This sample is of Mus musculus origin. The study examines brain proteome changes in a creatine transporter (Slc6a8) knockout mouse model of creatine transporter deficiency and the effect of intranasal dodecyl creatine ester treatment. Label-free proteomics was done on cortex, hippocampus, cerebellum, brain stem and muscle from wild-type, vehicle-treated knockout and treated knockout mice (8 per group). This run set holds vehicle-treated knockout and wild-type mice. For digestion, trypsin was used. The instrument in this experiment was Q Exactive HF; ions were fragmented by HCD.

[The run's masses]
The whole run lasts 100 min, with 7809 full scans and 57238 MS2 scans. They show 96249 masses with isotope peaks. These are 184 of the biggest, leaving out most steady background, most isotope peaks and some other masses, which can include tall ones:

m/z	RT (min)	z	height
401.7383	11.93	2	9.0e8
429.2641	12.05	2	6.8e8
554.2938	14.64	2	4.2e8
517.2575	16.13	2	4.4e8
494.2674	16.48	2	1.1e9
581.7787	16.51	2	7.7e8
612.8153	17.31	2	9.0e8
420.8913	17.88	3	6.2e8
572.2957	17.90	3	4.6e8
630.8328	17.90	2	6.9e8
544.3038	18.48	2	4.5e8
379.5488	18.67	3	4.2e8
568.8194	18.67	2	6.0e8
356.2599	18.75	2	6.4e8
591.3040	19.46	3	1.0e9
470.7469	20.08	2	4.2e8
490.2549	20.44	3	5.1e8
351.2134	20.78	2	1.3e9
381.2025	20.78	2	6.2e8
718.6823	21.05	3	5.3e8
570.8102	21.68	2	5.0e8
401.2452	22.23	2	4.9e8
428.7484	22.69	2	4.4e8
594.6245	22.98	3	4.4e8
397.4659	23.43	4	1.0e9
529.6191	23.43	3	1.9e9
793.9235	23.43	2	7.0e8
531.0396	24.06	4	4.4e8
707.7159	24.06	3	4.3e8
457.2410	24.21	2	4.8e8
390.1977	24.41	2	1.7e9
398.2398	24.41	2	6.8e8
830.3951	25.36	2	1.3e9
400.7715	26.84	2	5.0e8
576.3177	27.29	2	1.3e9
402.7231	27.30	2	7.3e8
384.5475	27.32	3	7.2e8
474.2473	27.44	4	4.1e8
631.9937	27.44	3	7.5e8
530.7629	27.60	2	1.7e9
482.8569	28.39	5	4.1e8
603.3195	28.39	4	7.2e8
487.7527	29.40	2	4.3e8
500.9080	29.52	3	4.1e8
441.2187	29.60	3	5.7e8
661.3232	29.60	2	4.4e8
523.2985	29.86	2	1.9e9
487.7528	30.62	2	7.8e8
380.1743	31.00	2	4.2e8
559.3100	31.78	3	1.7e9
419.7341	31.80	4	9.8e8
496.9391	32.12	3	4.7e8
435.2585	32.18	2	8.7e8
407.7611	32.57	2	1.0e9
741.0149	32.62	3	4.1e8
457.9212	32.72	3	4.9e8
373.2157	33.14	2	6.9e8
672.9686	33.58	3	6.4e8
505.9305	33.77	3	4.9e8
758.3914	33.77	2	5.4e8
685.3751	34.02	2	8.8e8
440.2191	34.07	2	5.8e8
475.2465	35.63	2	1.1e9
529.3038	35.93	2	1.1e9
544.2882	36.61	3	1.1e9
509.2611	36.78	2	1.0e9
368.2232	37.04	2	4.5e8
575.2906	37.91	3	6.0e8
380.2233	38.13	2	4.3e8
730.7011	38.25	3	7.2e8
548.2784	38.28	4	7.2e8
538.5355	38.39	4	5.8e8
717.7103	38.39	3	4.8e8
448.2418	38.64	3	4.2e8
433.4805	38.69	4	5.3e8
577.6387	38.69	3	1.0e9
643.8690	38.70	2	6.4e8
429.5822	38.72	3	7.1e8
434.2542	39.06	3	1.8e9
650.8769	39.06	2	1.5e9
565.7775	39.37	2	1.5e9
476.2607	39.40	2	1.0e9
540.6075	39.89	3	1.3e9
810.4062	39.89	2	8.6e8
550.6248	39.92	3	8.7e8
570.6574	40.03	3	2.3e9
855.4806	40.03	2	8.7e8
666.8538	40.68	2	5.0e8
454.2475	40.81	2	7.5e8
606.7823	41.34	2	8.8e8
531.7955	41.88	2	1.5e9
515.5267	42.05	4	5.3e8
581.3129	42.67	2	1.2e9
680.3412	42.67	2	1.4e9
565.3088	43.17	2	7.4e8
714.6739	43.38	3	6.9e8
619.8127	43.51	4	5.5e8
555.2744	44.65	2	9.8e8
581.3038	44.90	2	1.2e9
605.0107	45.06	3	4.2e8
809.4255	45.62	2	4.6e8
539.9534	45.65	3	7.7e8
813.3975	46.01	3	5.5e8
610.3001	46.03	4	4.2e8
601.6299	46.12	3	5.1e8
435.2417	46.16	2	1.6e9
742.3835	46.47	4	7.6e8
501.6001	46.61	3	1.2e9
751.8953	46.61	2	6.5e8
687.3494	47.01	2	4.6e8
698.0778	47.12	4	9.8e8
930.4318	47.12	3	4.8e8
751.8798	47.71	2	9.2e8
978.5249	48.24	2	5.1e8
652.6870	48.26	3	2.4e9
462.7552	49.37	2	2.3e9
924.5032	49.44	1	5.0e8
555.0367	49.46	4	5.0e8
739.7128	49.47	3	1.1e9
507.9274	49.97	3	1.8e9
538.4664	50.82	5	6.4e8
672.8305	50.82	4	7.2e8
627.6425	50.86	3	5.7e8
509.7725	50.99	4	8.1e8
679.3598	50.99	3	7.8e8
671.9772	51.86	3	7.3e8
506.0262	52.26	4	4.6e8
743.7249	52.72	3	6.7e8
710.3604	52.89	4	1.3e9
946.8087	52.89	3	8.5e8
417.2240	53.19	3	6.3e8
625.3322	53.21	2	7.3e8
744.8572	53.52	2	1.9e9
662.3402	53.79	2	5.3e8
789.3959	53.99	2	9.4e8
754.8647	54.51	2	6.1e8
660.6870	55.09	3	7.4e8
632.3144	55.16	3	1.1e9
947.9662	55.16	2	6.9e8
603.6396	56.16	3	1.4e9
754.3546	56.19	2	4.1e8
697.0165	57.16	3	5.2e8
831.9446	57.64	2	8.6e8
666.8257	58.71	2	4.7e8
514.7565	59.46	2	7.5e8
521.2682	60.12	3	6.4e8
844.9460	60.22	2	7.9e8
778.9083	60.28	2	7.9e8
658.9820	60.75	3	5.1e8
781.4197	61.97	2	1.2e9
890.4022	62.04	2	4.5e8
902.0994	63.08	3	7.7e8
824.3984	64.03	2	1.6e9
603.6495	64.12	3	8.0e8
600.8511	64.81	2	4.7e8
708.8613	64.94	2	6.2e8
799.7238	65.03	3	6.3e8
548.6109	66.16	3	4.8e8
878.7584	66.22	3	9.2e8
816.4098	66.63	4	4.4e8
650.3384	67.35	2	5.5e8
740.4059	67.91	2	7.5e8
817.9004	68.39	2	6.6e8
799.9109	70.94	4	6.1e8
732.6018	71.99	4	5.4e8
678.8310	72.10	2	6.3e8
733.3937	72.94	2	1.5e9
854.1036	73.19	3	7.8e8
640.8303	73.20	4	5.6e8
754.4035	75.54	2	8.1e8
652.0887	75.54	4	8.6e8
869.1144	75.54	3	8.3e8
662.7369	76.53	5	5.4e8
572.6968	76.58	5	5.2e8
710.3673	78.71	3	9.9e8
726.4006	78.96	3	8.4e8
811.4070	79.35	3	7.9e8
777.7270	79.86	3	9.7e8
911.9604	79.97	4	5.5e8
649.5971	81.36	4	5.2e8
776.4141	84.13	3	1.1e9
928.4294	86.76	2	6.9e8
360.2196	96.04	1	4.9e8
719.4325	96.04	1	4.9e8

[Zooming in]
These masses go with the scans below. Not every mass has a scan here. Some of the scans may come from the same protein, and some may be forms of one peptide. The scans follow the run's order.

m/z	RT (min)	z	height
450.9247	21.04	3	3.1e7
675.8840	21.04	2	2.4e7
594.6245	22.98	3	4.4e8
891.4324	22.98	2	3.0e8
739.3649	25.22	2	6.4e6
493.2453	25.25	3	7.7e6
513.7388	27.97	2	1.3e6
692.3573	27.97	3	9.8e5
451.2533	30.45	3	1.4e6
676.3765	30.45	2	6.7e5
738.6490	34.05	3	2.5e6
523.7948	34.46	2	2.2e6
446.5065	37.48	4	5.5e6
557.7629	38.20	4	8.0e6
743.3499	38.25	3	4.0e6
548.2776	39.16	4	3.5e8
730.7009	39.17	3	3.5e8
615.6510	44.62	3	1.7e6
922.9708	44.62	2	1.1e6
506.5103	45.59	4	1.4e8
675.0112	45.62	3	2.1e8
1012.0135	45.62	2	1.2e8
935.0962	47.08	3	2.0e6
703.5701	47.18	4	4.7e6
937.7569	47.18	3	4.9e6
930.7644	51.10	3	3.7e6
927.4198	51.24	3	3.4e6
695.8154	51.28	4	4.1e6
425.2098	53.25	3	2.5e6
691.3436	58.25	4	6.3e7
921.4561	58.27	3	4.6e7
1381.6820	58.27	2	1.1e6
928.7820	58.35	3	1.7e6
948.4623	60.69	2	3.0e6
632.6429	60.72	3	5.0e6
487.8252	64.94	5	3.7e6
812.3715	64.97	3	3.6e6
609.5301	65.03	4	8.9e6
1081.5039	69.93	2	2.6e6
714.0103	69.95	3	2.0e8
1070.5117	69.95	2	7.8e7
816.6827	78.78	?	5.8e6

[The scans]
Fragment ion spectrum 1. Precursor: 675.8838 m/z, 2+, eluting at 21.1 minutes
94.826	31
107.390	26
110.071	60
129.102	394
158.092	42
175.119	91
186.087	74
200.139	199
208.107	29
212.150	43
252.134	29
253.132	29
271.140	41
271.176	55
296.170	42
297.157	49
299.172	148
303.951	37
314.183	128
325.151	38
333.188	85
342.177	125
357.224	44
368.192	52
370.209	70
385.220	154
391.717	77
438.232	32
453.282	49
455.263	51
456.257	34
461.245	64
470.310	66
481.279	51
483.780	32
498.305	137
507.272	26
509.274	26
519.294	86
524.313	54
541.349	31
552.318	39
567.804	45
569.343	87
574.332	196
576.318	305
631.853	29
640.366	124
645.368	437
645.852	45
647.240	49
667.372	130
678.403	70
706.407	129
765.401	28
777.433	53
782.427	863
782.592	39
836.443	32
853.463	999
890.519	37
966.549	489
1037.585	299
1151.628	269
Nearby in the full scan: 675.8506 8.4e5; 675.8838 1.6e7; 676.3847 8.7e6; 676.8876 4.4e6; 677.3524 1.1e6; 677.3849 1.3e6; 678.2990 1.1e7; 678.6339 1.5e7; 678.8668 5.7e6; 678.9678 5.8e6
What it could be:
#1 AKNALAHALQSAR - almost certain
From: Myosin-4 (Myh4, Q5SX39) (or a close relative)
Annotation:
175.119 → y1
333.188 → y3
461.245 → y4
574.332 → y5
645.368 → y6
782.427 → y7
391.717 → y7++
853.463 → y8
966.549 → y9
483.780 → y9++
1037.585 → y10
519.294 → y10++
1151.628 → y11
576.318 → y11++
640.366 → y12++
200.139 → b2
314.183 → b3
385.220 → b4
498.305 → b5
569.343 → b6
777.433 → b8
890.519 → b9
158.092 → y1-NH3
765.401 → y7-NH3
836.443 → y8-NH3
567.804 → y11-NH3++
631.853 → y12-NH3++
296.170 → b3-H2O
297.157 → b3-NH3
368.192 → b4-NH3
481.279 → b5-NH3
552.318 → b6-NH3
357.224 → a4
470.310 → a5
541.349 → a6
667.372 → precursor-NH3++
186.087 → int(NA)
299.172 → int(NAL)
370.209 → int(NALA)
110.071 → imm(H)

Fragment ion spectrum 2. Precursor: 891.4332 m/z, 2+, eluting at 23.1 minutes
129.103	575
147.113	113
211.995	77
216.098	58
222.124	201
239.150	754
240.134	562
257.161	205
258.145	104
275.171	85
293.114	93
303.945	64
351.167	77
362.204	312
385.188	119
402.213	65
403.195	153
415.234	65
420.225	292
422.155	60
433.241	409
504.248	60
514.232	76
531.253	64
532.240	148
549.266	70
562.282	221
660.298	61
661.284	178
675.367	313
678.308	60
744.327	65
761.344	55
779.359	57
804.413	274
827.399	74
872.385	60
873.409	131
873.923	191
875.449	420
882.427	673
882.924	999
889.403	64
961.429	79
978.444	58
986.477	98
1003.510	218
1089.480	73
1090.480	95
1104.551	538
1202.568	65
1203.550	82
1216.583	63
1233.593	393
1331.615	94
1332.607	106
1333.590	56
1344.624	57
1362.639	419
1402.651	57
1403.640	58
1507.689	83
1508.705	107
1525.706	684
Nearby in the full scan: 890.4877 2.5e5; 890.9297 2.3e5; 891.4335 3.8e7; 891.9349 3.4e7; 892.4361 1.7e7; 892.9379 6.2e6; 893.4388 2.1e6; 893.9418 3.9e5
What it could be:
#1 QKYEETQAELEASQK - almost certain
From: Myosin-4 (Myh4, Q5SX39)
Annotation:
147.113 → y1
275.171 → y2
362.204 → y3
433.241 → y4
562.282 → y5
675.367 → y6
804.413 → y7
875.449 → y8
1003.510 → y9
1104.551 → y10
1233.593 → y11
1362.639 → y12
1525.706 → y13
827.399 → y14++
257.161 → b2
420.225 → b3
549.266 → b4
678.308 → b5
779.359 → b6
978.444 → b8
1507.689 → b13
129.103 → y1-H2O
258.145 → y2-NH3
415.234 → y4-H2O
986.477 → y9-NH3
1216.583 → y11-NH3
1344.624 → y12-H2O
239.150 → b2-H2O
240.134 → b2-NH3
402.213 → b3-H2O
403.195 → b3-NH3
531.253 → b4-H2O
532.240 → b4-NH3
660.298 → b5-H2O
661.284 → b5-NH3
761.344 → b6-H2O
889.403 → b7-H2O
961.429 → b8-NH3
1089.480 → b9-H2O
1090.480 → b9-NH3
1202.568 → b10-H2O
1203.550 → b10-NH3
1331.615 → b11-H2O
1332.607 → b11-NH3
1402.651 → b12-H2O
1403.640 → b12-NH3
882.427 → precursor-H2O++
882.924 → precursor-NH3++
216.098 → int(SQ)
293.114 → int(YE)
422.155 → int(YEE)

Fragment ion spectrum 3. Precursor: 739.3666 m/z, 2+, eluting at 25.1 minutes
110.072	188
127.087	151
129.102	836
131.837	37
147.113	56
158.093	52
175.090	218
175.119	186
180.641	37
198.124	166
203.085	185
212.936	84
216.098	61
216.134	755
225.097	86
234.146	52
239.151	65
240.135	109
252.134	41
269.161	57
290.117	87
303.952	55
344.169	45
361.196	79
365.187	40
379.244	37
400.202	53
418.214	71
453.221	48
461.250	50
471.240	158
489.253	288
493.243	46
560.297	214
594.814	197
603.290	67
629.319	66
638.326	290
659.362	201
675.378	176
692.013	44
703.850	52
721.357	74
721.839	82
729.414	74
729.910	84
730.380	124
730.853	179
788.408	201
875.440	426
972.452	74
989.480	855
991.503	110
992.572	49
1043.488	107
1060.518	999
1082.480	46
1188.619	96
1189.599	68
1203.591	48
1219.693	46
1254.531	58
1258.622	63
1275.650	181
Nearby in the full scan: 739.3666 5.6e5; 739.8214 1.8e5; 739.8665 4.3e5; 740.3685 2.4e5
What it could be:
#1 AMSKANSEVAQWR - almost certain
From: Myosin-4 (Myh4, Q5SX39) (or a close relative)
Annotation:
175.119 → y1
361.196 → y2
560.297 → y4
659.362 → y5
788.408 → y6
875.440 → y7
1060.518 → y9
1188.619 → y10
594.814 → y10++
1275.650 → y11
638.326 → y11++
703.850 → y12++
203.085 → b2
290.117 → b3
418.214 → b4
489.253 → b5
603.290 → b6
989.480 → b10
158.093 → y1-NH3
344.169 → y2-NH3
1043.488 → y9-NH3
1258.622 → y11-NH3
629.319 → y11-H2O++
400.202 → b4-H2O
471.240 → b5-H2O
972.452 → b10-NH3
175.090 → a2
730.853 → precursor-NH3++
198.124 → int(SK-H2O)
216.134 → int(SK)

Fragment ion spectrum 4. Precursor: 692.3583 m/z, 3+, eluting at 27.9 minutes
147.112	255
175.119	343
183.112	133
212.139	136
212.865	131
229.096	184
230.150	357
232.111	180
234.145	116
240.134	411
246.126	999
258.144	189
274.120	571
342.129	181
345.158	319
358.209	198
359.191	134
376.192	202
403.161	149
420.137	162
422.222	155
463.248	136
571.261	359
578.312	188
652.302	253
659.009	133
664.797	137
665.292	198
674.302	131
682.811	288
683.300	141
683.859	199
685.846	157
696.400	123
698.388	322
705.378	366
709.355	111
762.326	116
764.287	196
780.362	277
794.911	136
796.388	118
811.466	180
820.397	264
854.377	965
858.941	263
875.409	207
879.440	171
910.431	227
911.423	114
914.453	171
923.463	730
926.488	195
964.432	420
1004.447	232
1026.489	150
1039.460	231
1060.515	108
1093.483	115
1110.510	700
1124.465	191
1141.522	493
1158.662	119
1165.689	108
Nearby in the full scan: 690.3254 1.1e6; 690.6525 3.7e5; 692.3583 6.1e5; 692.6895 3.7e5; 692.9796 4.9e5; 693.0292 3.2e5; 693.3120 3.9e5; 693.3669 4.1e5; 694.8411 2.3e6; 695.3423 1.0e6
What it could be:
#1 TKEEEQQRLIN(+0.98)ELSTQK - highly likely
From: Myosin-4 (Myh4, Q5SX39)
Annotation:
147.112 → y1
463.248 → y4
705.378 → y6
820.397 → y7
858.941 → y14++
923.463 → y15++
230.150 → b2
359.191 → b3
685.846 → b11++
258.144 → y2-NH3
358.209 → y3-H2O
914.453 → y15-H2O++
212.139 → b2-H2O

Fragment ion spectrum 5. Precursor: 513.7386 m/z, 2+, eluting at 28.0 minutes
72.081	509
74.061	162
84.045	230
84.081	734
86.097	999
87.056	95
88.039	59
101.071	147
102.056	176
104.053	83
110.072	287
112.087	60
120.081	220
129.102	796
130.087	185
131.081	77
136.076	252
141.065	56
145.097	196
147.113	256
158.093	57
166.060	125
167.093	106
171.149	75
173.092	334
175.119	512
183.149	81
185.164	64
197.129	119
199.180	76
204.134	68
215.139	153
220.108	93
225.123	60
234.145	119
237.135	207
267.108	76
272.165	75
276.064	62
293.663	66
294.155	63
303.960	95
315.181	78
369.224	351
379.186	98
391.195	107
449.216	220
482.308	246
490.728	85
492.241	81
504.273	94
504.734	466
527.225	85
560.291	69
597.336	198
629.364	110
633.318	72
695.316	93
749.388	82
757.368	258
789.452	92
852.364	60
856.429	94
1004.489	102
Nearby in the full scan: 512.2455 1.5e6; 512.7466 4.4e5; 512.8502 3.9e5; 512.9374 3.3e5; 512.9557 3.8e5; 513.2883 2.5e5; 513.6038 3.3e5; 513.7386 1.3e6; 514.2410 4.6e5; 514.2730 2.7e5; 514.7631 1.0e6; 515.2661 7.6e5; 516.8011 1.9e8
What it could be:
#1 ELEEISER with a sodium ion in place of a proton (+21.982 Da) (unlocalised) - less likely
#2 ELEELSER with a sodium ion in place of a proton (+21.982 Da) (unlocalised) - less likely
These differ only by I and L, which have the same mass.
From: Myosin-4 (Myh4, Q5SX39) (or a close relative), if the peptide is right
Annotation for the leading candidate:
175.119 → y1
391.195 → y3
504.273 → y4
633.318 → y5
449.216 → y7++
852.364 → b7
158.093 → y1-NH3
225.123 → b2-H2O
102.056 → a1
215.139 → a2
504.734 → precursor-H2O++
84.045 → imm(E-H2O)
86.097 → imm(L/I)
112.087 → imm(R-NH3)

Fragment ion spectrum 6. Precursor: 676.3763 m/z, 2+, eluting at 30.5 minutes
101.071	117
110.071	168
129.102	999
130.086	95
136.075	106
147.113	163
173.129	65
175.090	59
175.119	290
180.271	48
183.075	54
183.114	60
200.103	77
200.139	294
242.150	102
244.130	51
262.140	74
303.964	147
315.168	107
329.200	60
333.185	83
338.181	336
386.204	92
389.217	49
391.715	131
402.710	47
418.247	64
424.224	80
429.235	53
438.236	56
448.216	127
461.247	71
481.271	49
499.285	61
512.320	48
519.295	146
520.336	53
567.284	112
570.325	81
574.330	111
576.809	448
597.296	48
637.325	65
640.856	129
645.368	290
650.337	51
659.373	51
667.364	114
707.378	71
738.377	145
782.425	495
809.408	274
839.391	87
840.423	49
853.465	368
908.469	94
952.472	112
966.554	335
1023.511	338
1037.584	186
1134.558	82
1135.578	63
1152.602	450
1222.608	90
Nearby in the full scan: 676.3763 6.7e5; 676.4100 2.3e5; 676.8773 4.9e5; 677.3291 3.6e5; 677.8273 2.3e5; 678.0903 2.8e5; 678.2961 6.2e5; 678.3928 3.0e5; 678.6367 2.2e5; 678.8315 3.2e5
Compared with scan 1, the neutral mass is about 0.99 Da heavier. Shared peaks include that scan's y5, y6, y7, y7++, y8, y9, y10 and y10++. Moved by the same mass: that scan's b3 to 315.168, b4 to 386.204, b5 to 499.285, b6 to 570.325, y11 to 1152.602.
What it could be:
#1 AKN(+0.98)ALAHALQSAR - almost certain
From: Myosin-4 (Myh4, Q5SX39) (or a close relative)
Annotation:
175.119 → y1
333.185 → y3
461.247 → y4
574.330 → y5
645.368 → y6
782.425 → y7
391.715 → y7++
853.465 → y8
966.554 → y9
1037.584 → y10
519.295 → y10++
1152.602 → y11
576.809 → y11++
640.856 → y12++
200.139 → b2
315.168 → b3
386.204 → b4
499.285 → b5
570.325 → b6
707.378 → b7
1135.578 → y11-NH3
183.114 → b2-NH3
481.271 → b5-H2O
667.364 → precursor-H2O++
242.150 → int(LQ)
244.130 → int(KN(+0.98))
101.071 → imm(Q)
110.071 → imm(H)

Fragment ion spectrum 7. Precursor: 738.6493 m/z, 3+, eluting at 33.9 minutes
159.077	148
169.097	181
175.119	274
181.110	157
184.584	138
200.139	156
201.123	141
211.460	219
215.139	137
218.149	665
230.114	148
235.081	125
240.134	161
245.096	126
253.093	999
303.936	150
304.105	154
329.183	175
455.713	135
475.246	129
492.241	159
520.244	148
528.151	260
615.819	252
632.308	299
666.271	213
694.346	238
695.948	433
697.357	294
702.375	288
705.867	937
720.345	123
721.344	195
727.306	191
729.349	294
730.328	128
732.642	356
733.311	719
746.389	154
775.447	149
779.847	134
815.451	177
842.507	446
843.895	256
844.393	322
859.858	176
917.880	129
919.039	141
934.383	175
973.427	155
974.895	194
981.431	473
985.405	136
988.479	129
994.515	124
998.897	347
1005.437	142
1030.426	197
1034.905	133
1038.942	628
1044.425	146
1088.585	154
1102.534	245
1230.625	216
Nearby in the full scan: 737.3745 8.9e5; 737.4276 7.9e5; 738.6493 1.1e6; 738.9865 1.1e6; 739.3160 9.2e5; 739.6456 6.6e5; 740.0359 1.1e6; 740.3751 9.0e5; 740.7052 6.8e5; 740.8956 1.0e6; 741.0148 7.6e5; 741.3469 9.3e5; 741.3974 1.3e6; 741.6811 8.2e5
What it could be:
#1 HDC(+57.02)DLLREQYEEEQEAK, carrying a sodium ion in place of a proton (+21.982 Da) at an undetermined site - highly likely
From: Myosin-4 (Myh4, Q5SX39) (or a close relative)
Annotation:
218.149 → y2
475.246 → y4
843.895 → y13++
981.431 → y15++
1038.942 → y16++
253.093 → b2
528.151 → b4
455.713 → b7++
520.244 → b8++
730.328 → b11++
934.383 → b14++
998.897 → b15++
200.139 → y2-H2O
201.123 → y2-NH3
329.183 → y3-H2O
1030.426 → y16-NH3++
235.081 → b2-H2O
732.642 → precursor-H2O+++
844.393 → y13++ M+1

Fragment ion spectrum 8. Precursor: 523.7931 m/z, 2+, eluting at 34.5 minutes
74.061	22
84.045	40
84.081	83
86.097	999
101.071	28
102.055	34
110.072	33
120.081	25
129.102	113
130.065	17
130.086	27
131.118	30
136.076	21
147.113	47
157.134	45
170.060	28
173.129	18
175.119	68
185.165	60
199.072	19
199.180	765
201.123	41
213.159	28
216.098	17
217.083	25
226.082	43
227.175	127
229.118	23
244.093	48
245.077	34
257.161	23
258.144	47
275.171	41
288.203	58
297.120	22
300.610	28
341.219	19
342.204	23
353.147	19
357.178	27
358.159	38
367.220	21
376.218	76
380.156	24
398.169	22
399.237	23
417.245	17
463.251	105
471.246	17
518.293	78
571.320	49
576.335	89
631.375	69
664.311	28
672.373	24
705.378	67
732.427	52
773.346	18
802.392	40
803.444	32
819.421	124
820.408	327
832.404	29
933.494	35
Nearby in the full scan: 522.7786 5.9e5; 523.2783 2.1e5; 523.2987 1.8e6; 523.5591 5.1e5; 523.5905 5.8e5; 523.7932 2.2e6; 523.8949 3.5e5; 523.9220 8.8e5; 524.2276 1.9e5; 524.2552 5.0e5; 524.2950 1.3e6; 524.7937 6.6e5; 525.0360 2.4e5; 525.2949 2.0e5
Relative to scan 4, the neutral mass is about 1028.48 Da lighter. Shared peaks include scan 4's y1, y4, y6 and y7.
What it could be:
#1 LIN(+0.98)ELSTQK - almost certain
From: Myosin-4 (Myh4, Q5SX39)
Annotation:
147.113 → y1
275.171 → y2
376.218 → y3
463.251 → y4
576.335 → y5
705.378 → y6
820.408 → y7
933.494 → y8
227.175 → b2
342.204 → b3
471.246 → b4
129.102 → y1-H2O
130.086 → y1-NH3
257.161 → y2-H2O
258.144 → y2-NH3
802.392 → y7-H2O
199.180 → a2
173.129 → int(LS-CO)
201.123 → int(LS)
217.083 → int(N(+0.98)E-CO)
229.118 → int(IN(+0.98))
245.077 → int(N(+0.98)E)
358.159 → int(IN(+0.98)E)
74.061 → imm(T)
84.045 → imm(E-H2O)
84.081 → imm(K-NH3)
86.097 → imm(L/I)
101.071 → imm(Q)
102.055 → imm(E)

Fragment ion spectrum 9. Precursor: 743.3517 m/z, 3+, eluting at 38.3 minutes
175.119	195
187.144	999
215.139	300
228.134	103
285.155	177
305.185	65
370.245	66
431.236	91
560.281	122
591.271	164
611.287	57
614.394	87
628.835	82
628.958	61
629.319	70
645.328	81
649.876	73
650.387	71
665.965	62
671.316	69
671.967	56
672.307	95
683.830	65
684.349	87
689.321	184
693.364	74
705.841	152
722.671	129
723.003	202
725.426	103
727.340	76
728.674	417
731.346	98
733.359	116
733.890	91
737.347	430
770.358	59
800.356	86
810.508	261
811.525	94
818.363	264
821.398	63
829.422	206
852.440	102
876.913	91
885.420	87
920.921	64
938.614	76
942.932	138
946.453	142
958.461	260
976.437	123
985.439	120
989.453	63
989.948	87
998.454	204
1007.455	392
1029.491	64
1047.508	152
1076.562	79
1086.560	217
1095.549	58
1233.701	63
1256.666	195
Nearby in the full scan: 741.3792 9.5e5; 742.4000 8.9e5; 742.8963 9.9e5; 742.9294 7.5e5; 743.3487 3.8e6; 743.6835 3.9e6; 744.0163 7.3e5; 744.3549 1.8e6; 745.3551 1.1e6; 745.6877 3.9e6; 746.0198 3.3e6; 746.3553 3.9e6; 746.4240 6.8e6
What it could be:
#1 TLEDQLSEVKTKEEEQQR and a potassium ion in place of a proton (+37.956 Da), position not fixed by the fragments - highly likely
From: Myosin-4 (Myh4, Q5SX39)
Annotation:
175.119 → y1
431.236 → y3
560.281 → y4
689.321 → y5
818.363 → y6
946.453 → y7
1047.508 → y8
821.398 → y13++
885.420 → y14++
942.932 → y15++
628.958 → y15+++
1007.455 → y16++
215.139 → b2
591.271 → b10++
705.841 → b12++
770.358 → b13++
671.316 → y5-H2O
672.307 → y5-NH3
800.356 → y6-H2O
1029.491 → y8-H2O
1256.666 → y10-H2O
628.835 → y10-H2O++
629.319 → y10-NH3++
876.913 → y14-NH3++
998.454 → y16-H2O++
187.144 → a2
737.347 → precursor-H2O+++

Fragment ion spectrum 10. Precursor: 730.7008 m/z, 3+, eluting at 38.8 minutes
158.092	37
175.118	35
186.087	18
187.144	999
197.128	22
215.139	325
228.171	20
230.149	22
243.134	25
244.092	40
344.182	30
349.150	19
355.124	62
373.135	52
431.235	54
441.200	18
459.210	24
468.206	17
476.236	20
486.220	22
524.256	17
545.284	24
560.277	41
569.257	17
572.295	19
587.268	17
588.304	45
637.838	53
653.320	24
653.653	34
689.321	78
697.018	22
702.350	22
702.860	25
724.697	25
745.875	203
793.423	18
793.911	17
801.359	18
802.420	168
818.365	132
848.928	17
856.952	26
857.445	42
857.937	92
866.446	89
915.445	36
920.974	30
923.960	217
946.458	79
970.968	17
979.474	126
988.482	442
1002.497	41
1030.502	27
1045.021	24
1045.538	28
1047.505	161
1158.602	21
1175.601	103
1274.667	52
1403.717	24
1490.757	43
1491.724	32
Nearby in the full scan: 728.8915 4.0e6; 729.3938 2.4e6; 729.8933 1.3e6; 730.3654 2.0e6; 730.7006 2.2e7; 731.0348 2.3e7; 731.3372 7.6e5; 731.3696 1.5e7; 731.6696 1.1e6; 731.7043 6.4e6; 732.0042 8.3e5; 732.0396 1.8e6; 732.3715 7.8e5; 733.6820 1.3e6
Compared with scan 9, the neutral mass is about 37.95 Da lighter. Shared peaks include that scan's b2, y1, y3, y4, y5, y6, y7 and y8. Moved by the same mass, divided by the ion's charge: that scan's b10++ to 572.295, y13++ to 802.420, y14++ to 866.446, y15++ to 923.960, y16++ to 988.482.
What it could be:
#1 TLEDQLSEVKTKEEEQQR - almost certain
From: Myosin-4 (Myh4, Q5SX39)
Annotation:
175.118 → y1
431.235 → y3
560.277 → y4
689.321 → y5
818.365 → y6
946.458 → y7
1047.505 → y8
524.256 → y8++
1175.601 → y9
588.304 → y9++
1274.667 → y10
637.838 → y10++
1403.717 → y11
745.875 → y12++
802.420 → y13++
866.446 → y14++
923.960 → y15++
988.482 → y16++
1045.021 → y17++
697.018 → y17+++
215.139 → b2
344.182 → b3
459.210 → b4
587.268 → b5
572.295 → b10++
158.092 → y1-NH3
793.911 → y13-NH3++
857.445 → y14-H2O++
857.937 → y14-NH3++
915.445 → y15-NH3++
979.474 → y16-H2O++
197.128 → b2-H2O
441.200 → b4-H2O
569.257 → b5-H2O
187.144 → a2
724.697 → precursor-H2O+++
228.171 → int(VK)
230.149 → int(KT)
243.134 → int(LE)
244.092 → int(DQ)
355.124 → int(EDQ-H2O)
373.135 → int(EDQ)
486.220 → int(LEDQ)

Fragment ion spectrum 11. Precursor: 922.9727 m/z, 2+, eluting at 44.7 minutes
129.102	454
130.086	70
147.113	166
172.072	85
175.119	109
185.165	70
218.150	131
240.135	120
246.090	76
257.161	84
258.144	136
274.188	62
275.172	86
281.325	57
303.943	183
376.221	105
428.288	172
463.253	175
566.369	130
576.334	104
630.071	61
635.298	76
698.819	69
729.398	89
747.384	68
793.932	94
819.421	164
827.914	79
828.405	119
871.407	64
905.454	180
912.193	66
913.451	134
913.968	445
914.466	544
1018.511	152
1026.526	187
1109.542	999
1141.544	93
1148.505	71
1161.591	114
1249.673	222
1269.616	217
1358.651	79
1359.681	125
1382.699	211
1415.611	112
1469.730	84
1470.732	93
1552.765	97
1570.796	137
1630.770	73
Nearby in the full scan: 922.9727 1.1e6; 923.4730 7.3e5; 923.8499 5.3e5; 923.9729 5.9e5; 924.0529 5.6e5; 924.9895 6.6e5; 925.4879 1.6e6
Against scan 8, this peptide measures about 798.36 Da heavier. Shared peaks include scan 8's y1, y2, y3, y4 and y5. Shifted by that mass: that scan's b4 to 1269.616 (b10 here).
What it could be:
#1 EEEQQRLINELSTQK - almost certain
From: Myosin-4 (Myh4, Q5SX39)
Annotation:
147.113 → y1
275.172 → y2
376.221 → y3
463.253 → y4
576.334 → y5
819.421 → y7
793.932 → y13++
913.451 → b7
1026.526 → b8
1269.616 → b10
1382.699 → b11
1469.730 → b12
1570.796 → b13
129.102 → y1-H2O
130.086 → y1-NH3
257.161 → y2-H2O
258.144 → y2-NH3
1552.765 → b13-H2O
913.968 → precursor-H2O++
914.466 → precursor-NH3++
1470.732 → b12 M+1

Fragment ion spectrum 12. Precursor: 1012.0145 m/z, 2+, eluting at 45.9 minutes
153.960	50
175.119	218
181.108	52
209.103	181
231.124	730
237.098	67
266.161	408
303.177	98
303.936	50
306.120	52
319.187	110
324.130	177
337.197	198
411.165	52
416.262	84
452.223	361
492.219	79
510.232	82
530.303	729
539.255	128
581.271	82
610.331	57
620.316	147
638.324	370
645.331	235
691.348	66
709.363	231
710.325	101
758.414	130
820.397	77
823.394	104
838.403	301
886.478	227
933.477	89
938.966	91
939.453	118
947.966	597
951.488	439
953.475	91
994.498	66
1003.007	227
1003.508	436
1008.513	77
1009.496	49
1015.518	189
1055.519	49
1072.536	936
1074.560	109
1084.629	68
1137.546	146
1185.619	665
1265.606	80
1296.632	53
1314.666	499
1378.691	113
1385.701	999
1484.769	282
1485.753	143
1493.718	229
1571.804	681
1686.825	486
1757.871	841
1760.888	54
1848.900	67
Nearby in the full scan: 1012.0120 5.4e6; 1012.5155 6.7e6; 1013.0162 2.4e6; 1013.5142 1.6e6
What it could be:
#1 KHADSVAELGEQIDNLQR - almost certain
From: Myosin-4 (Myh4, Q5SX39) (or a close relative)
Annotation:
175.119 → y1
303.177 → y2
416.262 → y3
530.303 → y4
645.331 → y5
758.414 → y6
886.478 → y7
1015.518 → y8
1072.536 → y9
1185.619 → y10
1314.666 → y11
1385.701 → y12
1484.769 → y13
1571.804 → y14
1686.825 → y15
1757.871 → y16
947.966 → y17++
266.161 → b2
337.197 → b3
452.223 → b4
539.255 → b5
638.324 → b6
709.363 → b7
838.403 → b8
951.488 → b9
1008.513 → b10
1137.546 → b11
1265.606 → b12
1378.691 → b13
1493.718 → b14
1848.900 → b17
1055.519 → y9-NH3
938.966 → y17-H2O++
939.453 → y17-NH3++
319.187 → b3-H2O
620.316 → b6-H2O
691.348 → b7-H2O
820.397 → b8-H2O
933.477 → b9-H2O
610.331 → a6
1003.007 → precursor-H2O++
1003.508 → precursor-NH3++
181.108 → int(HA-CO)
209.103 → int(HA)
324.130 → int(HAD)
411.165 → int(HADS)

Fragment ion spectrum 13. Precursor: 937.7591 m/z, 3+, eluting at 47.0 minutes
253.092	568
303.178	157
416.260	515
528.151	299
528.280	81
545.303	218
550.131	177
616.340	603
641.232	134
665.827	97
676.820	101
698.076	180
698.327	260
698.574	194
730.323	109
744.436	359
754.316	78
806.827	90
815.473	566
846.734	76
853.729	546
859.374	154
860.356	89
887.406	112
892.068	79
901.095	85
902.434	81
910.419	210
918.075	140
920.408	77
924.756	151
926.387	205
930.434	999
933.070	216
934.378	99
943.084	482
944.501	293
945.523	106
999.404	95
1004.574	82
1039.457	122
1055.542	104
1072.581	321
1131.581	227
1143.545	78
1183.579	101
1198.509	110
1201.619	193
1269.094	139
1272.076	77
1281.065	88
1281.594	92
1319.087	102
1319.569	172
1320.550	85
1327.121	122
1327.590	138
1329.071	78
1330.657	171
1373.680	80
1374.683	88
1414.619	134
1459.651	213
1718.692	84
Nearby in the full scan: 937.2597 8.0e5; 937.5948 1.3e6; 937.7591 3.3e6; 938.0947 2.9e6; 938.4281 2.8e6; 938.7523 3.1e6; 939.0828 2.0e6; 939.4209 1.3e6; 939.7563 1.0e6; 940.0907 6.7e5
Compared with scan 7, the neutral mass is about 597.33 Da heavier. Shared peaks include that scan's b2, b4, b11++ and b14++. Shifted by that mass: that scan's y2 to 815.473 (y7 here), y4 to 1072.581 (y9 here).
What it could be:
#1 HDC(+57.02)DLLREQYEEEQEAKAELQR with a sodium ion in place of a proton (+21.982 Da) (unlocalised) - highly likely
From: Myosin-4 (Myh4, Q5SX39) (or a close relative)
Annotation:
303.178 → y2
416.260 → y3
545.303 → y4
616.340 → y5
744.436 → y6
815.473 → y7
944.501 → y8
1072.581 → y9
676.820 → y11++
853.729 → y20+++
892.068 → y21+++
253.092 → b2
528.151 → b4
641.232 → b5
754.316 → b6
910.419 → b7
1039.457 → b8
730.323 → b11++
934.378 → b14++
1198.509 → b19++
1319.087 → b21++
528.280 → y4-NH3
1055.542 → y9-NH3
1329.071 → y21-NH3++

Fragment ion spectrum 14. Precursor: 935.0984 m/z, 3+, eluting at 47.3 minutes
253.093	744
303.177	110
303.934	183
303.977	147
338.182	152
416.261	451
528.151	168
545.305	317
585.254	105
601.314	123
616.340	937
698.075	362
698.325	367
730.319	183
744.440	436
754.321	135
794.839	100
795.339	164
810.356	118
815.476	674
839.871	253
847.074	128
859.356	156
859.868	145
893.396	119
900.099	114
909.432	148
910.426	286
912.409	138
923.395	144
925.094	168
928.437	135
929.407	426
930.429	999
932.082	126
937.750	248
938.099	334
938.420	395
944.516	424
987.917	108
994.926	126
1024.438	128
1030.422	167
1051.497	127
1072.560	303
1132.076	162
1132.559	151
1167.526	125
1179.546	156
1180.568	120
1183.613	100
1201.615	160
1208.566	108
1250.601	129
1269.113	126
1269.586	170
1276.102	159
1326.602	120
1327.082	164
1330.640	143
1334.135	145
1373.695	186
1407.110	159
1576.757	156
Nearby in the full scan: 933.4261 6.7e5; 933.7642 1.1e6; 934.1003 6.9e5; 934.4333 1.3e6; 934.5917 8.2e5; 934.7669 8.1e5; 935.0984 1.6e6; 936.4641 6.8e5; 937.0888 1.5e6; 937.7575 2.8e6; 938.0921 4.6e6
Relative to scan 13, this peptide measures about 7.98 Da lighter. Recurring here: that scan's y2, y3, y4, y5, y6, y7, y8 and y9.
What it could be:
#1 HDC(+57.02)DLLREQYEE(+14.02)EQEAKAELQR - about even
#2 HDC(+57.02)DLLREQYE(+14.02)EEQEAKAELQR - less likely
The fragments leave the site open.
From: Myosin-4 (Myh4, Q5SX39) (or a close relative), if the peptide is right
Annotation for the leading candidate:
303.177 → y2
416.261 → y3
545.305 → y4
616.340 → y5
744.440 → y6
815.476 → y7
944.516 → y8
1072.560 → y9
1201.615 → y10
601.314 → y10++
1276.102 → y20++
253.093 → b2
528.151 → b4
754.321 → b6
910.426 → b7
1167.526 → b9
730.319 → b11++
994.926 → b15++
1030.422 → b16++
1183.613 → y10-H2O
893.396 → b7-NH3

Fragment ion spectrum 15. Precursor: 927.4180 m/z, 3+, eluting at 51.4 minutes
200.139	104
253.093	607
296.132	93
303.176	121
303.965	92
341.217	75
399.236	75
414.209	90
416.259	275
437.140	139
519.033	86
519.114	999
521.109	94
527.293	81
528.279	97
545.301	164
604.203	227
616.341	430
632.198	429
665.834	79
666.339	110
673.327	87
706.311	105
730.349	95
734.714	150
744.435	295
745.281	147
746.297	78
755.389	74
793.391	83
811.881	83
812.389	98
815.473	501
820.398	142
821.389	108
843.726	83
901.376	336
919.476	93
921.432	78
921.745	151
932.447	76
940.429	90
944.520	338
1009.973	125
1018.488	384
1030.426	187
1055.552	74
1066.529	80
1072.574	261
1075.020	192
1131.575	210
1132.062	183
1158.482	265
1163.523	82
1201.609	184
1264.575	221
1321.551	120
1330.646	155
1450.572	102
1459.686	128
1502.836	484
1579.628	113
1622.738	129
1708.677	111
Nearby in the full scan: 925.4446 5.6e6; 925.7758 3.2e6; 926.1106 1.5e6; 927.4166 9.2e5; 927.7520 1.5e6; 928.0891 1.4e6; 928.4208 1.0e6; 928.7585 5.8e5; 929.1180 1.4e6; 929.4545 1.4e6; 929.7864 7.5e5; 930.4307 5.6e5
Relative to scan 13, the neutral mass is about 31.02 Da lighter. Recurring here: that scan's y2, y3, y4, y5, y6, y7, y8 and y9.
What it could be:
#1 HDC(+47.98)DLLREQYEEEQEAKAELQR - highly likely
From: Myosin-4 (Myh4, Q5SX39) (or a close relative)
Annotation:
303.176 → y2
416.259 → y3
545.301 → y4
616.341 → y5
744.435 → y6
815.473 → y7
944.520 → y8
1072.574 → y9
1201.609 → y10
1330.646 → y11
665.834 → y11++
1459.686 → y12
730.349 → y12++
1622.738 → y13
811.881 → y13++
940.429 → y15++
1018.488 → y16++
1075.020 → y17++
1131.575 → y18++
1264.575 → y20++
253.093 → b2
519.114 → b4
632.198 → b5
745.281 → b6
901.376 → b7
1030.426 → b8
1158.482 → b9
1321.551 → b10
1450.572 → b11
1579.628 → b12
1708.677 → b13
399.236 → y3-NH3
527.293 → y4-H2O
528.279 → y4-NH3
1055.552 → y9-NH3
1009.973 → y16-NH3++
1066.529 → y17-NH3++
604.203 → a5
921.432 → precursor-H2O+++
921.745 → precursor-NH3+++
200.139 → int(AK)
414.209 → int(REQ)
666.339 → y11++ M+1
812.389 → y13++ M+1

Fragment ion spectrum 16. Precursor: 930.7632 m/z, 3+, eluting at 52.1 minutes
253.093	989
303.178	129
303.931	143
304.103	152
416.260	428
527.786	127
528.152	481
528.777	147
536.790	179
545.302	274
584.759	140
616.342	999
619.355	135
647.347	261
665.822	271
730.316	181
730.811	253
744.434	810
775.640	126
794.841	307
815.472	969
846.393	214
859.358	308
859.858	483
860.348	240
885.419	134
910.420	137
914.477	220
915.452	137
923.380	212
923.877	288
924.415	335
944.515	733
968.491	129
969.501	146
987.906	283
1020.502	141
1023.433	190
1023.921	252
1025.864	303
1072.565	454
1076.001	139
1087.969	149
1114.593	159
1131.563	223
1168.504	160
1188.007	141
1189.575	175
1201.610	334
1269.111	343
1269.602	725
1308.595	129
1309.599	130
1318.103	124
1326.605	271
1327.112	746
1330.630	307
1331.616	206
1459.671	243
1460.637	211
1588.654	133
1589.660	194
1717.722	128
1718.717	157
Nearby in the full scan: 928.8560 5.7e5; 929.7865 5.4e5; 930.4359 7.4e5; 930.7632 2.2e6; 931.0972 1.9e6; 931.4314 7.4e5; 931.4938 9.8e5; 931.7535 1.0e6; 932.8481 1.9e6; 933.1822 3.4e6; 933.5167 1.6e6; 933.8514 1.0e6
Against scan 15, this peptide measures about 10.04 Da heavier. The peaks in common include scan 15's y4, y5, y6, y7, y8, y9, y10 and y11++. Moved by the same mass, divided by the ion's charge: scan 15's b9 to 1168.504, b11 to 1460.637, b12 to 1589.660, b13 to 1718.717, y20++ to 1269.602.
What it could be:
#1 HDC(+57.02)DLLREQ(+0.98)YEEEQEAKAELQR - highly likely
From: Myosin-4 (Myh4, Q5SX39) (or a close relative)
Annotation:
303.178 → y2
416.260 → y3
545.302 → y4
616.342 → y5
744.434 → y6
815.472 → y7
944.515 → y8
1072.565 → y9
536.790 → y9++
1201.610 → y10
665.822 → y11++
1189.575 → y19++
1269.602 → y20++
1327.112 → y21++
253.093 → b2
528.152 → b4
910.420 → b7
1168.504 → b9
584.759 → b9++
1460.637 → b11
730.811 → b11++
1589.660 → b12
1718.717 → b13
859.858 → b13++
923.877 → b14++
1023.921 → b16++
1087.969 → b17++
1188.007 → b19++
1308.595 → b21++
527.786 → y9-H2O++
1318.103 → y21-H2O++

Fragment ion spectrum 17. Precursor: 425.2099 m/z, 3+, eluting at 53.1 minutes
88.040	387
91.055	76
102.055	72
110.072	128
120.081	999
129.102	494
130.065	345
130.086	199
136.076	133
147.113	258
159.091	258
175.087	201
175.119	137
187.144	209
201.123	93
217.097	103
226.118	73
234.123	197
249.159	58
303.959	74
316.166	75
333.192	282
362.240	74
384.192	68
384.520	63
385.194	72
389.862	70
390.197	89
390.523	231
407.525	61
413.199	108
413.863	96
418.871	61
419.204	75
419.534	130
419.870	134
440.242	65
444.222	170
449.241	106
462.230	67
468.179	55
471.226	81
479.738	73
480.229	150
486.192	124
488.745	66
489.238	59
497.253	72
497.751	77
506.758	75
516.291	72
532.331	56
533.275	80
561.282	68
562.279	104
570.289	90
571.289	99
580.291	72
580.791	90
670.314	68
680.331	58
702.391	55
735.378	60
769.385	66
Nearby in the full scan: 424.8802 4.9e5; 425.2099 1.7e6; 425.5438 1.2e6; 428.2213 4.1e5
What it could be:
#1 NFDKVLAEWK with an aluminium ion in place of three protons (+23.958 Da); the site is not settled - highly likely
From: Myosin-4 (Myh4, Q5SX39) (or a close relative)
Annotation:
147.113 → y1
333.192 → y2
486.192 → y3
670.314 → y5
769.385 → y6
385.194 → y6++
449.241 → y7++
506.758 → y8++
580.291 → y9++
471.226 → b8++
129.102 → y1-H2O
130.086 → y1-NH3
316.166 → y2-NH3
468.179 → y3-H2O
440.242 → y7-H2O++
497.751 → y8-H2O++
571.289 → y9-H2O++
234.123 → a2
419.204 → precursor-H2O+++
419.534 → precursor-NH3+++
88.040 → imm(D)
120.081 → imm(F)
159.091 → imm(W)
419.870 → precursor-NH3+++ M+1
580.791 → y9++ M+1

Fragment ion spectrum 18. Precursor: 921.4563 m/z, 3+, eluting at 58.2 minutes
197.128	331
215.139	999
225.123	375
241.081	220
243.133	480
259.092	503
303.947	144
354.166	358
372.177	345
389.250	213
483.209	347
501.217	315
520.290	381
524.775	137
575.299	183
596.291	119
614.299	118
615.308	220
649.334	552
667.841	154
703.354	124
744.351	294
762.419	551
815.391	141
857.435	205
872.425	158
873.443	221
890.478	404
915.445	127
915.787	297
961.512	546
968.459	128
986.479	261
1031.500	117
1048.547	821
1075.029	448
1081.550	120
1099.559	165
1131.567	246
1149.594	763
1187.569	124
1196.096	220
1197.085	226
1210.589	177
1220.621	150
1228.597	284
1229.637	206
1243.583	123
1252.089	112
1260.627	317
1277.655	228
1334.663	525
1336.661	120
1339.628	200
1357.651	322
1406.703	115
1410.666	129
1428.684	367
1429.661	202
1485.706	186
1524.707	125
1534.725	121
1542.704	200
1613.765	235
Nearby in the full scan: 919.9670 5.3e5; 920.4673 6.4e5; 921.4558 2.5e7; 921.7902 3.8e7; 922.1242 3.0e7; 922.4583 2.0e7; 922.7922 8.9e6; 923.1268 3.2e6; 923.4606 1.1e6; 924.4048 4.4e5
What it could be:
#1 ELEEISERLEEAGGATSAQIEMNKK - almost certain
From: Myosin-4 (Myh4, Q5SX39) (or a close relative)
Annotation:
389.250 → y3
520.290 → y4
649.334 → y5
762.419 → y6
890.478 → y7
961.512 → y8
1048.547 → y9
524.775 → y9++
1149.594 → y10
575.299 → y10++
1220.621 → y11
1277.655 → y12
1334.663 → y13
667.841 → y13++
703.354 → y14++
1031.500 → y19++
1075.029 → y20++
1131.567 → y21++
1196.096 → y22++
1260.627 → y23++
243.133 → b2
372.177 → b3
501.217 → b4
614.299 → b5
986.479 → b8
1099.559 → b9
1228.597 → b10
1357.651 → b11
1428.684 → b12
1485.706 → b13
1542.704 → b14
1613.765 → b15
1187.569 → b22++
873.443 → y7-NH3
1252.089 → y23-NH3++
225.123 → b2-H2O
354.166 → b3-H2O
483.209 → b4-H2O
596.291 → b5-H2O
968.459 → b8-H2O
1081.550 → b9-H2O
1210.589 → b10-H2O
1339.628 → b11-H2O
1410.666 → b12-H2O
1524.707 → b14-H2O
215.139 → a2
915.445 → precursor-H2O+++
915.787 → precursor-NH3+++
241.081 → int(EE-H2O)
259.092 → int(EE)

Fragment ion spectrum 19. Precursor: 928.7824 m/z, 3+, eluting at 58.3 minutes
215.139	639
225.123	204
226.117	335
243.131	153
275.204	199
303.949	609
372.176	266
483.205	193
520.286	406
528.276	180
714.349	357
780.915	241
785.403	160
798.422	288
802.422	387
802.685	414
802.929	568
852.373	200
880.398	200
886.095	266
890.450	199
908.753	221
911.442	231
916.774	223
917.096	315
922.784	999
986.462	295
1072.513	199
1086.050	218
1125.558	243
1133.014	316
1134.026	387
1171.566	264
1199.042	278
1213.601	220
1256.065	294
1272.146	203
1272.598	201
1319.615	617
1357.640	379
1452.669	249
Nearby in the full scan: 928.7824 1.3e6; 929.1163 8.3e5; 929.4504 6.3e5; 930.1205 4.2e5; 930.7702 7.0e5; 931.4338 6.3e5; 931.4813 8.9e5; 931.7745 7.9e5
What it could be:
#1 ELEEISERLEEAGGATSAQIEMNKK with a sodium ion in place of a proton (+21.982 Da); the site is not settled - about even
From: Myosin-4 (Myh4, Q5SX39) (or a close relative), if the peptide is right
Annotation:
275.204 → y2
520.286 → y4
1171.566 → y10
714.349 → y14++
243.131 → b2
372.176 → b3
986.462 → b8
1357.640 → b11
1133.014 → b21++
1319.615 → b24++
1134.026 → y21-NH3++
225.123 → b2-H2O
483.205 → b4-H2O
215.139 → a2
922.784 → precursor-H2O+++
528.276 → int(ERLE)

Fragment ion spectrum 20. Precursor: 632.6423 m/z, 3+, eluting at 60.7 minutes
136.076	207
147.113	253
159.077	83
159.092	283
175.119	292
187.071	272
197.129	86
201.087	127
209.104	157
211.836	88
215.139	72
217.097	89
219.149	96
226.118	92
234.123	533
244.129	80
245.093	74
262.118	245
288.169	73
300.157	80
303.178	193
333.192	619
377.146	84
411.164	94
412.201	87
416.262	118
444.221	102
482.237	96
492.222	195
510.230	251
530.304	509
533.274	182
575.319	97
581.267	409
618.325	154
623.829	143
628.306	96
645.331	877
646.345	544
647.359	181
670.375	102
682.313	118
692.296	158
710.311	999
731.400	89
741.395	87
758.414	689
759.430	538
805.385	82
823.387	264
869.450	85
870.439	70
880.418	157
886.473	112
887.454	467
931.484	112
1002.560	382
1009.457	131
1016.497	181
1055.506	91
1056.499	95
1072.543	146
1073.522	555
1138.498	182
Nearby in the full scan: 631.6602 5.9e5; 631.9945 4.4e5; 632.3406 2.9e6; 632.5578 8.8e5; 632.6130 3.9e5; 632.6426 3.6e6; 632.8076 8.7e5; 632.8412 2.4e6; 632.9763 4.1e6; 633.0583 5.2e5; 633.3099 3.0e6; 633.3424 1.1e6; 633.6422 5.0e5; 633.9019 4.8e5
Relative to scan 12, the neutral mass is about 127.11 Da lighter. Recurring here: that scan's y1, y2, y3, y4, y5 and y6. Shifted by that mass: that scan's b12 to 1138.498 (b11 here).
What it could be:
#1 HADSVAELGEQ(+0.98)IDNLQR - almost certain
From: Myosin-4 (Myh4, Q5SX39) (or a close relative)
Annotation:
175.119 → y1
303.178 → y2
416.262 → y3
530.304 → y4
645.331 → y5
758.414 → y6
887.454 → y7
1016.497 → y8
1073.522 → y9
209.104 → b2
411.164 → b4
510.230 → b5
581.267 → b6
710.311 → b7
823.387 → b8
412.201 → b8++
880.418 → b9
1009.457 → b10
1138.498 → b11
628.306 → y5-NH3
741.395 → y6-NH3
869.450 → y7-H2O
870.439 → y7-NH3
1055.506 → y9-H2O
1056.499 → y9-NH3
492.222 → b5-H2O
692.296 → b7-H2O
805.385 → b8-H2O
482.237 → a5
682.313 → a7
159.077 → int(AD-CO)
187.071 → int(AD)
201.087 → int(AE)
300.157 → int(VAE)

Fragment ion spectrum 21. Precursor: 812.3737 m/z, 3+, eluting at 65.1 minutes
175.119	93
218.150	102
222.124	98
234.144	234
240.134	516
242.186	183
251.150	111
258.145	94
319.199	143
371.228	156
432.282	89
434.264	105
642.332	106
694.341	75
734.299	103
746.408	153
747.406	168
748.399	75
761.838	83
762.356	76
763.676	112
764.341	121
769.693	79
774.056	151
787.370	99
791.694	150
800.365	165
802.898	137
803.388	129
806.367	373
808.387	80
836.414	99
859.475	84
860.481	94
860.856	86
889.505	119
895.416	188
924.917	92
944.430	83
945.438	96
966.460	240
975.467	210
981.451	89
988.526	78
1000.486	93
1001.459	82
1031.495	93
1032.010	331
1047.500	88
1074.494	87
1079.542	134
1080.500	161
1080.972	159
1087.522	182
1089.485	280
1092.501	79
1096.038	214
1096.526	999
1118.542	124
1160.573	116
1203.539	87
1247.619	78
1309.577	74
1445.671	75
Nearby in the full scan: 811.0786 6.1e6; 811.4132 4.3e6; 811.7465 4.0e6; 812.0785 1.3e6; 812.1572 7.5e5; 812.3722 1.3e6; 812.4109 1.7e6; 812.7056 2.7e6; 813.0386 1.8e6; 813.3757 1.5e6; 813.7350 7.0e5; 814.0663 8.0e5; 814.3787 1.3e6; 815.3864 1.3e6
What it could be:
#1 EKSELKMEIDDLASNMETVSK, carrying a potassium ion in place of a proton (+37.956 Da) at an undetermined site - highly likely
From: Myosin-4 (Myh4, Q5SX39)
Annotation:
234.144 → y2
434.264 → y4
694.341 → y6
808.387 → y7
895.416 → y8
966.460 → y9
1079.542 → y10
1309.577 → y12
860.856 → y15++
924.917 → y16++
981.451 → y17++
1089.485 → y19++
258.145 → b2
1080.500 → y19-H2O++
1080.972 → y19-NH3++
240.134 → b2-H2O
761.838 → b13-H2O++
1092.501 → b19-H2O++
806.367 → precursor-H2O+++
371.228 → int(ELK)

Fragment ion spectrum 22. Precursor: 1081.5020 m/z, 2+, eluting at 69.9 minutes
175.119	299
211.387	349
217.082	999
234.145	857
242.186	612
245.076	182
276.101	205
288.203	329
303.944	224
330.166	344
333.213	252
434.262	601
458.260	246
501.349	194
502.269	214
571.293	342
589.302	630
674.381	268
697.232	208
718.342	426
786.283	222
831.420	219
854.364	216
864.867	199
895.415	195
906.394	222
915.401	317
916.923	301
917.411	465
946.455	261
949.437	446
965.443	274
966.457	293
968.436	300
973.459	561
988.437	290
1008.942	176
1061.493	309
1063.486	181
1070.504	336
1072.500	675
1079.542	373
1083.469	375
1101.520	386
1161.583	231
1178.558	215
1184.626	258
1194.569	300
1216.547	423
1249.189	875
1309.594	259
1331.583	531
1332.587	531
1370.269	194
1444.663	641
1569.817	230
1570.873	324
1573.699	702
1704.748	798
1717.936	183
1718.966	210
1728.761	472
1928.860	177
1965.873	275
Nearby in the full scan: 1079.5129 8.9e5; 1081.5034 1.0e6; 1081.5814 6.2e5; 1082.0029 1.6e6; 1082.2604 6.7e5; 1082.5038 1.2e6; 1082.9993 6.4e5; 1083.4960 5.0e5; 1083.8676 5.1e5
Against scan 21, the neutral mass is about 273.11 Da lighter. Shared peaks include scan 21's y2, y4, y8, y9 and y10.
What it could be:
#1 SELKMEIDDLASNMETVSK, carrying a sodium ion in place of a proton (+21.982 Da) at an undetermined site - highly likely
From: Myosin-4 (Myh4, Q5SX39)
Annotation:
234.145 → y2
333.213 → y3
434.262 → y4
895.415 → y8
966.457 → y9
1079.542 → y10
1216.547 → y11
1331.583 → y12
1444.663 → y13
1573.699 → y14
1704.748 → y15
916.923 → y16++
973.459 → y17++
217.082 → b2
330.166 → b3
458.260 → b4
589.302 → b5
718.342 → b6
831.420 → b7
946.455 → b8
1083.469 → b9
1728.761 → b15
864.867 → b15++
915.401 → b16++
1928.860 → b17
949.437 → y9-NH3
571.293 → b5-H2O
906.394 → b16-H2O++
1072.500 → precursor-H2O++
242.186 → int(LK)
502.269 → int(ELKM)
1332.587 → y12 M+1

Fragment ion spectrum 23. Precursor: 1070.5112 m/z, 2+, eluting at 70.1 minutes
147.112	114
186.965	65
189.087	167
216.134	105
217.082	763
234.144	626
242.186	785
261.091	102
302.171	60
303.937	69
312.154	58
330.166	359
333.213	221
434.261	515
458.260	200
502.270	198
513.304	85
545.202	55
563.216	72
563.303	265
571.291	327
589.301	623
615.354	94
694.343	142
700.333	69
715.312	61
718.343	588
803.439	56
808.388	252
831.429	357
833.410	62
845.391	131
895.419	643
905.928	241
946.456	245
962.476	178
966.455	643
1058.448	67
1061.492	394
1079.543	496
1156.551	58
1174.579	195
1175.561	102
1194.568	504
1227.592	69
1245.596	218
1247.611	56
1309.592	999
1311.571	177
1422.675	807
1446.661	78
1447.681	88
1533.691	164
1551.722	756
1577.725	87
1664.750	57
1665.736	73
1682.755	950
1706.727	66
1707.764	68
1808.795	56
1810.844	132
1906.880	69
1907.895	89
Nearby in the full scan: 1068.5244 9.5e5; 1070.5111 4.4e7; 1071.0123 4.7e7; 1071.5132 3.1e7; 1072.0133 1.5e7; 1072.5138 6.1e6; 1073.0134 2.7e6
Compared with scan 22, the neutral mass is about 21.98 Da lighter. Shared peaks include scan 22's b7, b8, y2, y3, y4, y8, y9 and y10. Moved by the same mass: scan 22's b9 to 1061.492, b17 to 1906.880, y11 to 1194.568, y12 to 1309.592, y13 to 1422.675.
What it could be:
#1 SELKMEIDDLASNMETVSK - almost certain
From: Myosin-4 (Myh4, Q5SX39)
Annotation:
147.112 → y1
234.144 → y2
333.213 → y3
434.261 → y4
563.303 → y5
694.343 → y6
808.388 → y7
895.419 → y8
966.455 → y9
1079.543 → y10
1194.568 → y11
1309.592 → y12
1422.675 → y13
1551.722 → y14
1682.755 → y15
1810.844 → y16
905.928 → y16++
962.476 → y17++
217.082 → b2
330.166 → b3
458.260 → b4
589.301 → b5
718.343 → b6
831.429 → b7
946.456 → b8
1061.492 → b9
1245.596 → b11
1446.661 → b13
1577.725 → b14
1906.880 → b17
216.134 → y2-H2O
1664.750 → y15-H2O
1665.736 → y15-NH3
312.154 → b3-H2O
571.291 → b5-H2O
700.333 → b6-H2O
1156.551 → b10-H2O
1227.592 → b11-H2O
189.087 → a2
302.171 → a3
242.186 → int(LK)
261.091 → int(ME)
502.270 → int(ELKM)
1907.895 → b17 M+1

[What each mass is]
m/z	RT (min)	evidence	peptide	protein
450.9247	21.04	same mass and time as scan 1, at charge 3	AKNALAHALQSAR	Myh4 (or a close relative)
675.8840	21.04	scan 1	AKNALAHALQSAR	Myh4 (or a close relative)
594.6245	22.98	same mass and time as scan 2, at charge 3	QKYEETQAELEASQK	Myh4
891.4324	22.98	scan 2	QKYEETQAELEASQK	Myh4
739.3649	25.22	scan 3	AMSKANSEVAQWR	Myh4 (or a close relative)
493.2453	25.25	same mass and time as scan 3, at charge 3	AMSKANSEVAQWR	Myh4 (or a close relative)
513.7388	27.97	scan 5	ELEEISER + a sodium ion in place of a proton (+21.982 Da) (site open) (only a guess)	Myh4 (or a close relative), if the peptide is right
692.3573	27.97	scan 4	TKEEEQQRLIN(+0.98)ELSTQK	Myh4
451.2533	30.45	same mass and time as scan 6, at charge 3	AKN(+0.98)ALAHALQSAR	Myh4 (or a close relative)
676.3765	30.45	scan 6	AKN(+0.98)ALAHALQSAR	Myh4 (or a close relative)
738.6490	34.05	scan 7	HDC(+57.02)DLLREQYEEEQEAK, carrying a sodium ion in place of a proton (+21.982 Da) at an undetermined site	Myh4 (or a close relative)
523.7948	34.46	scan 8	LIN(+0.98)ELSTQK	Myh4
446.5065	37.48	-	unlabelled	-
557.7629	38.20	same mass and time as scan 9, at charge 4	TLEDQLSEVKTKEEEQQR with a potassium ion in place of a proton (+37.956 Da) (unlocalised)	Myh4
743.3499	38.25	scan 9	TLEDQLSEVKTKEEEQQR with a potassium ion in place of a proton (+37.956 Da) (unlocalised)	Myh4
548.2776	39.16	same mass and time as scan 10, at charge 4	TLEDQLSEVKTKEEEQQR	Myh4
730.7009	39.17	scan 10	TLEDQLSEVKTKEEEQQR	Myh4
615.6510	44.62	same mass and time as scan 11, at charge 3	EEEQQRLINELSTQK	Myh4
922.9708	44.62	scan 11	EEEQQRLINELSTQK	Myh4
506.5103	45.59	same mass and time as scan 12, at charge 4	KHADSVAELGEQIDNLQR	Myh4 (or a close relative)
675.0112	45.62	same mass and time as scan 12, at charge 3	KHADSVAELGEQIDNLQR	Myh4 (or a close relative)
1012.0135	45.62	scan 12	KHADSVAELGEQIDNLQR	Myh4 (or a close relative)
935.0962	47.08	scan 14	HDC(+57.02)DLLREQYEE(+14.02)EQEAKAELQR (uncertain)	Myh4 (or a close relative), if the peptide is right
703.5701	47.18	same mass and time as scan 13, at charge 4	HDC(+57.02)DLLREQYEEEQEAKAELQR and a sodium ion in place of a proton (+21.982 Da), position not fixed by the fragments	Myh4 (or a close relative)
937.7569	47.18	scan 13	HDC(+57.02)DLLREQYEEEQEAKAELQR plus a sodium ion in place of a proton (+21.982 Da), site not determined	Myh4 (or a close relative)
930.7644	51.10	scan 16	HDC(+57.02)DLLREQ(+0.98)YEEEQEAKAELQR	Myh4 (or a close relative)
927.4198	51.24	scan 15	HDC(+47.98)DLLREQYEEEQEAKAELQR	Myh4 (or a close relative)
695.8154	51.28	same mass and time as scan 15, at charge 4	HDC(+47.98)DLLREQYEEEQEAKAELQR	Myh4 (or a close relative)
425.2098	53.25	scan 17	NFDKVLAEWK, carrying an aluminium ion in place of three protons (+23.958 Da) at an undetermined site	Myh4 (or a close relative)
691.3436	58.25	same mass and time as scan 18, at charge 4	ELEEISERLEEAGGATSAQIEMNKK	Myh4 (or a close relative)
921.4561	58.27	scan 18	ELEEISERLEEAGGATSAQIEMNKK	Myh4 (or a close relative)
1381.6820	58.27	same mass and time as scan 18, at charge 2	ELEEISERLEEAGGATSAQIEMNKK	Myh4 (or a close relative)
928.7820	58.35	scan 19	ELEEISERLEEAGGATSAQIEMNKK + a sodium ion in place of a proton (+21.982 Da) (site open) (only a guess)	Myh4 (or a close relative), if the peptide is right
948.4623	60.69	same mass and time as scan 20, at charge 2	HADSVAELGEQ(+0.98)IDNLQR	Myh4 (or a close relative)
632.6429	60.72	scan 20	HADSVAELGEQ(+0.98)IDNLQR	Myh4 (or a close relative)
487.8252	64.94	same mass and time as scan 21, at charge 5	EKSELKMEIDDLASNMETVSK with a potassium ion in place of a proton (+37.956 Da) (unlocalised)	Myh4
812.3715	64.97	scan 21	EKSELKMEIDDLASNMETVSK + a potassium ion in place of a proton (+37.956 Da) (site open)	Myh4
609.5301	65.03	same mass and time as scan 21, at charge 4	EKSELKMEIDDLASNMETVSK + a potassium ion in place of a proton (+37.956 Da) (site open)	Myh4
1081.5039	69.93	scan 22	SELKMEIDDLASNMETVSK, carrying a sodium ion in place of a proton (+21.982 Da) at an undetermined site	Myh4
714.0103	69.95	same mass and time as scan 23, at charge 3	SELKMEIDDLASNMETVSK	Myh4
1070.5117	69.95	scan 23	SELKMEIDDLASNMETVSK	Myh4
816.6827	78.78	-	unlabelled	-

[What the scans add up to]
- Scans 1, 2, 3, 4, 6, 7, 8, 9, 10, 11, 12, 13, 15, 16, 17, 18, 20, 21, 22 and 23: 15 peptides of Myosin-4 (Myh4, Q5SX39). These scans cover residues 1146-1170, 1199-1216, 1224-1244, 1255-1281, 1329-1376 and 1452-1476 of its 1939 residues. 8 of the peptides could also come from a close relative. Scans 5, 14 and 19 may belong here too.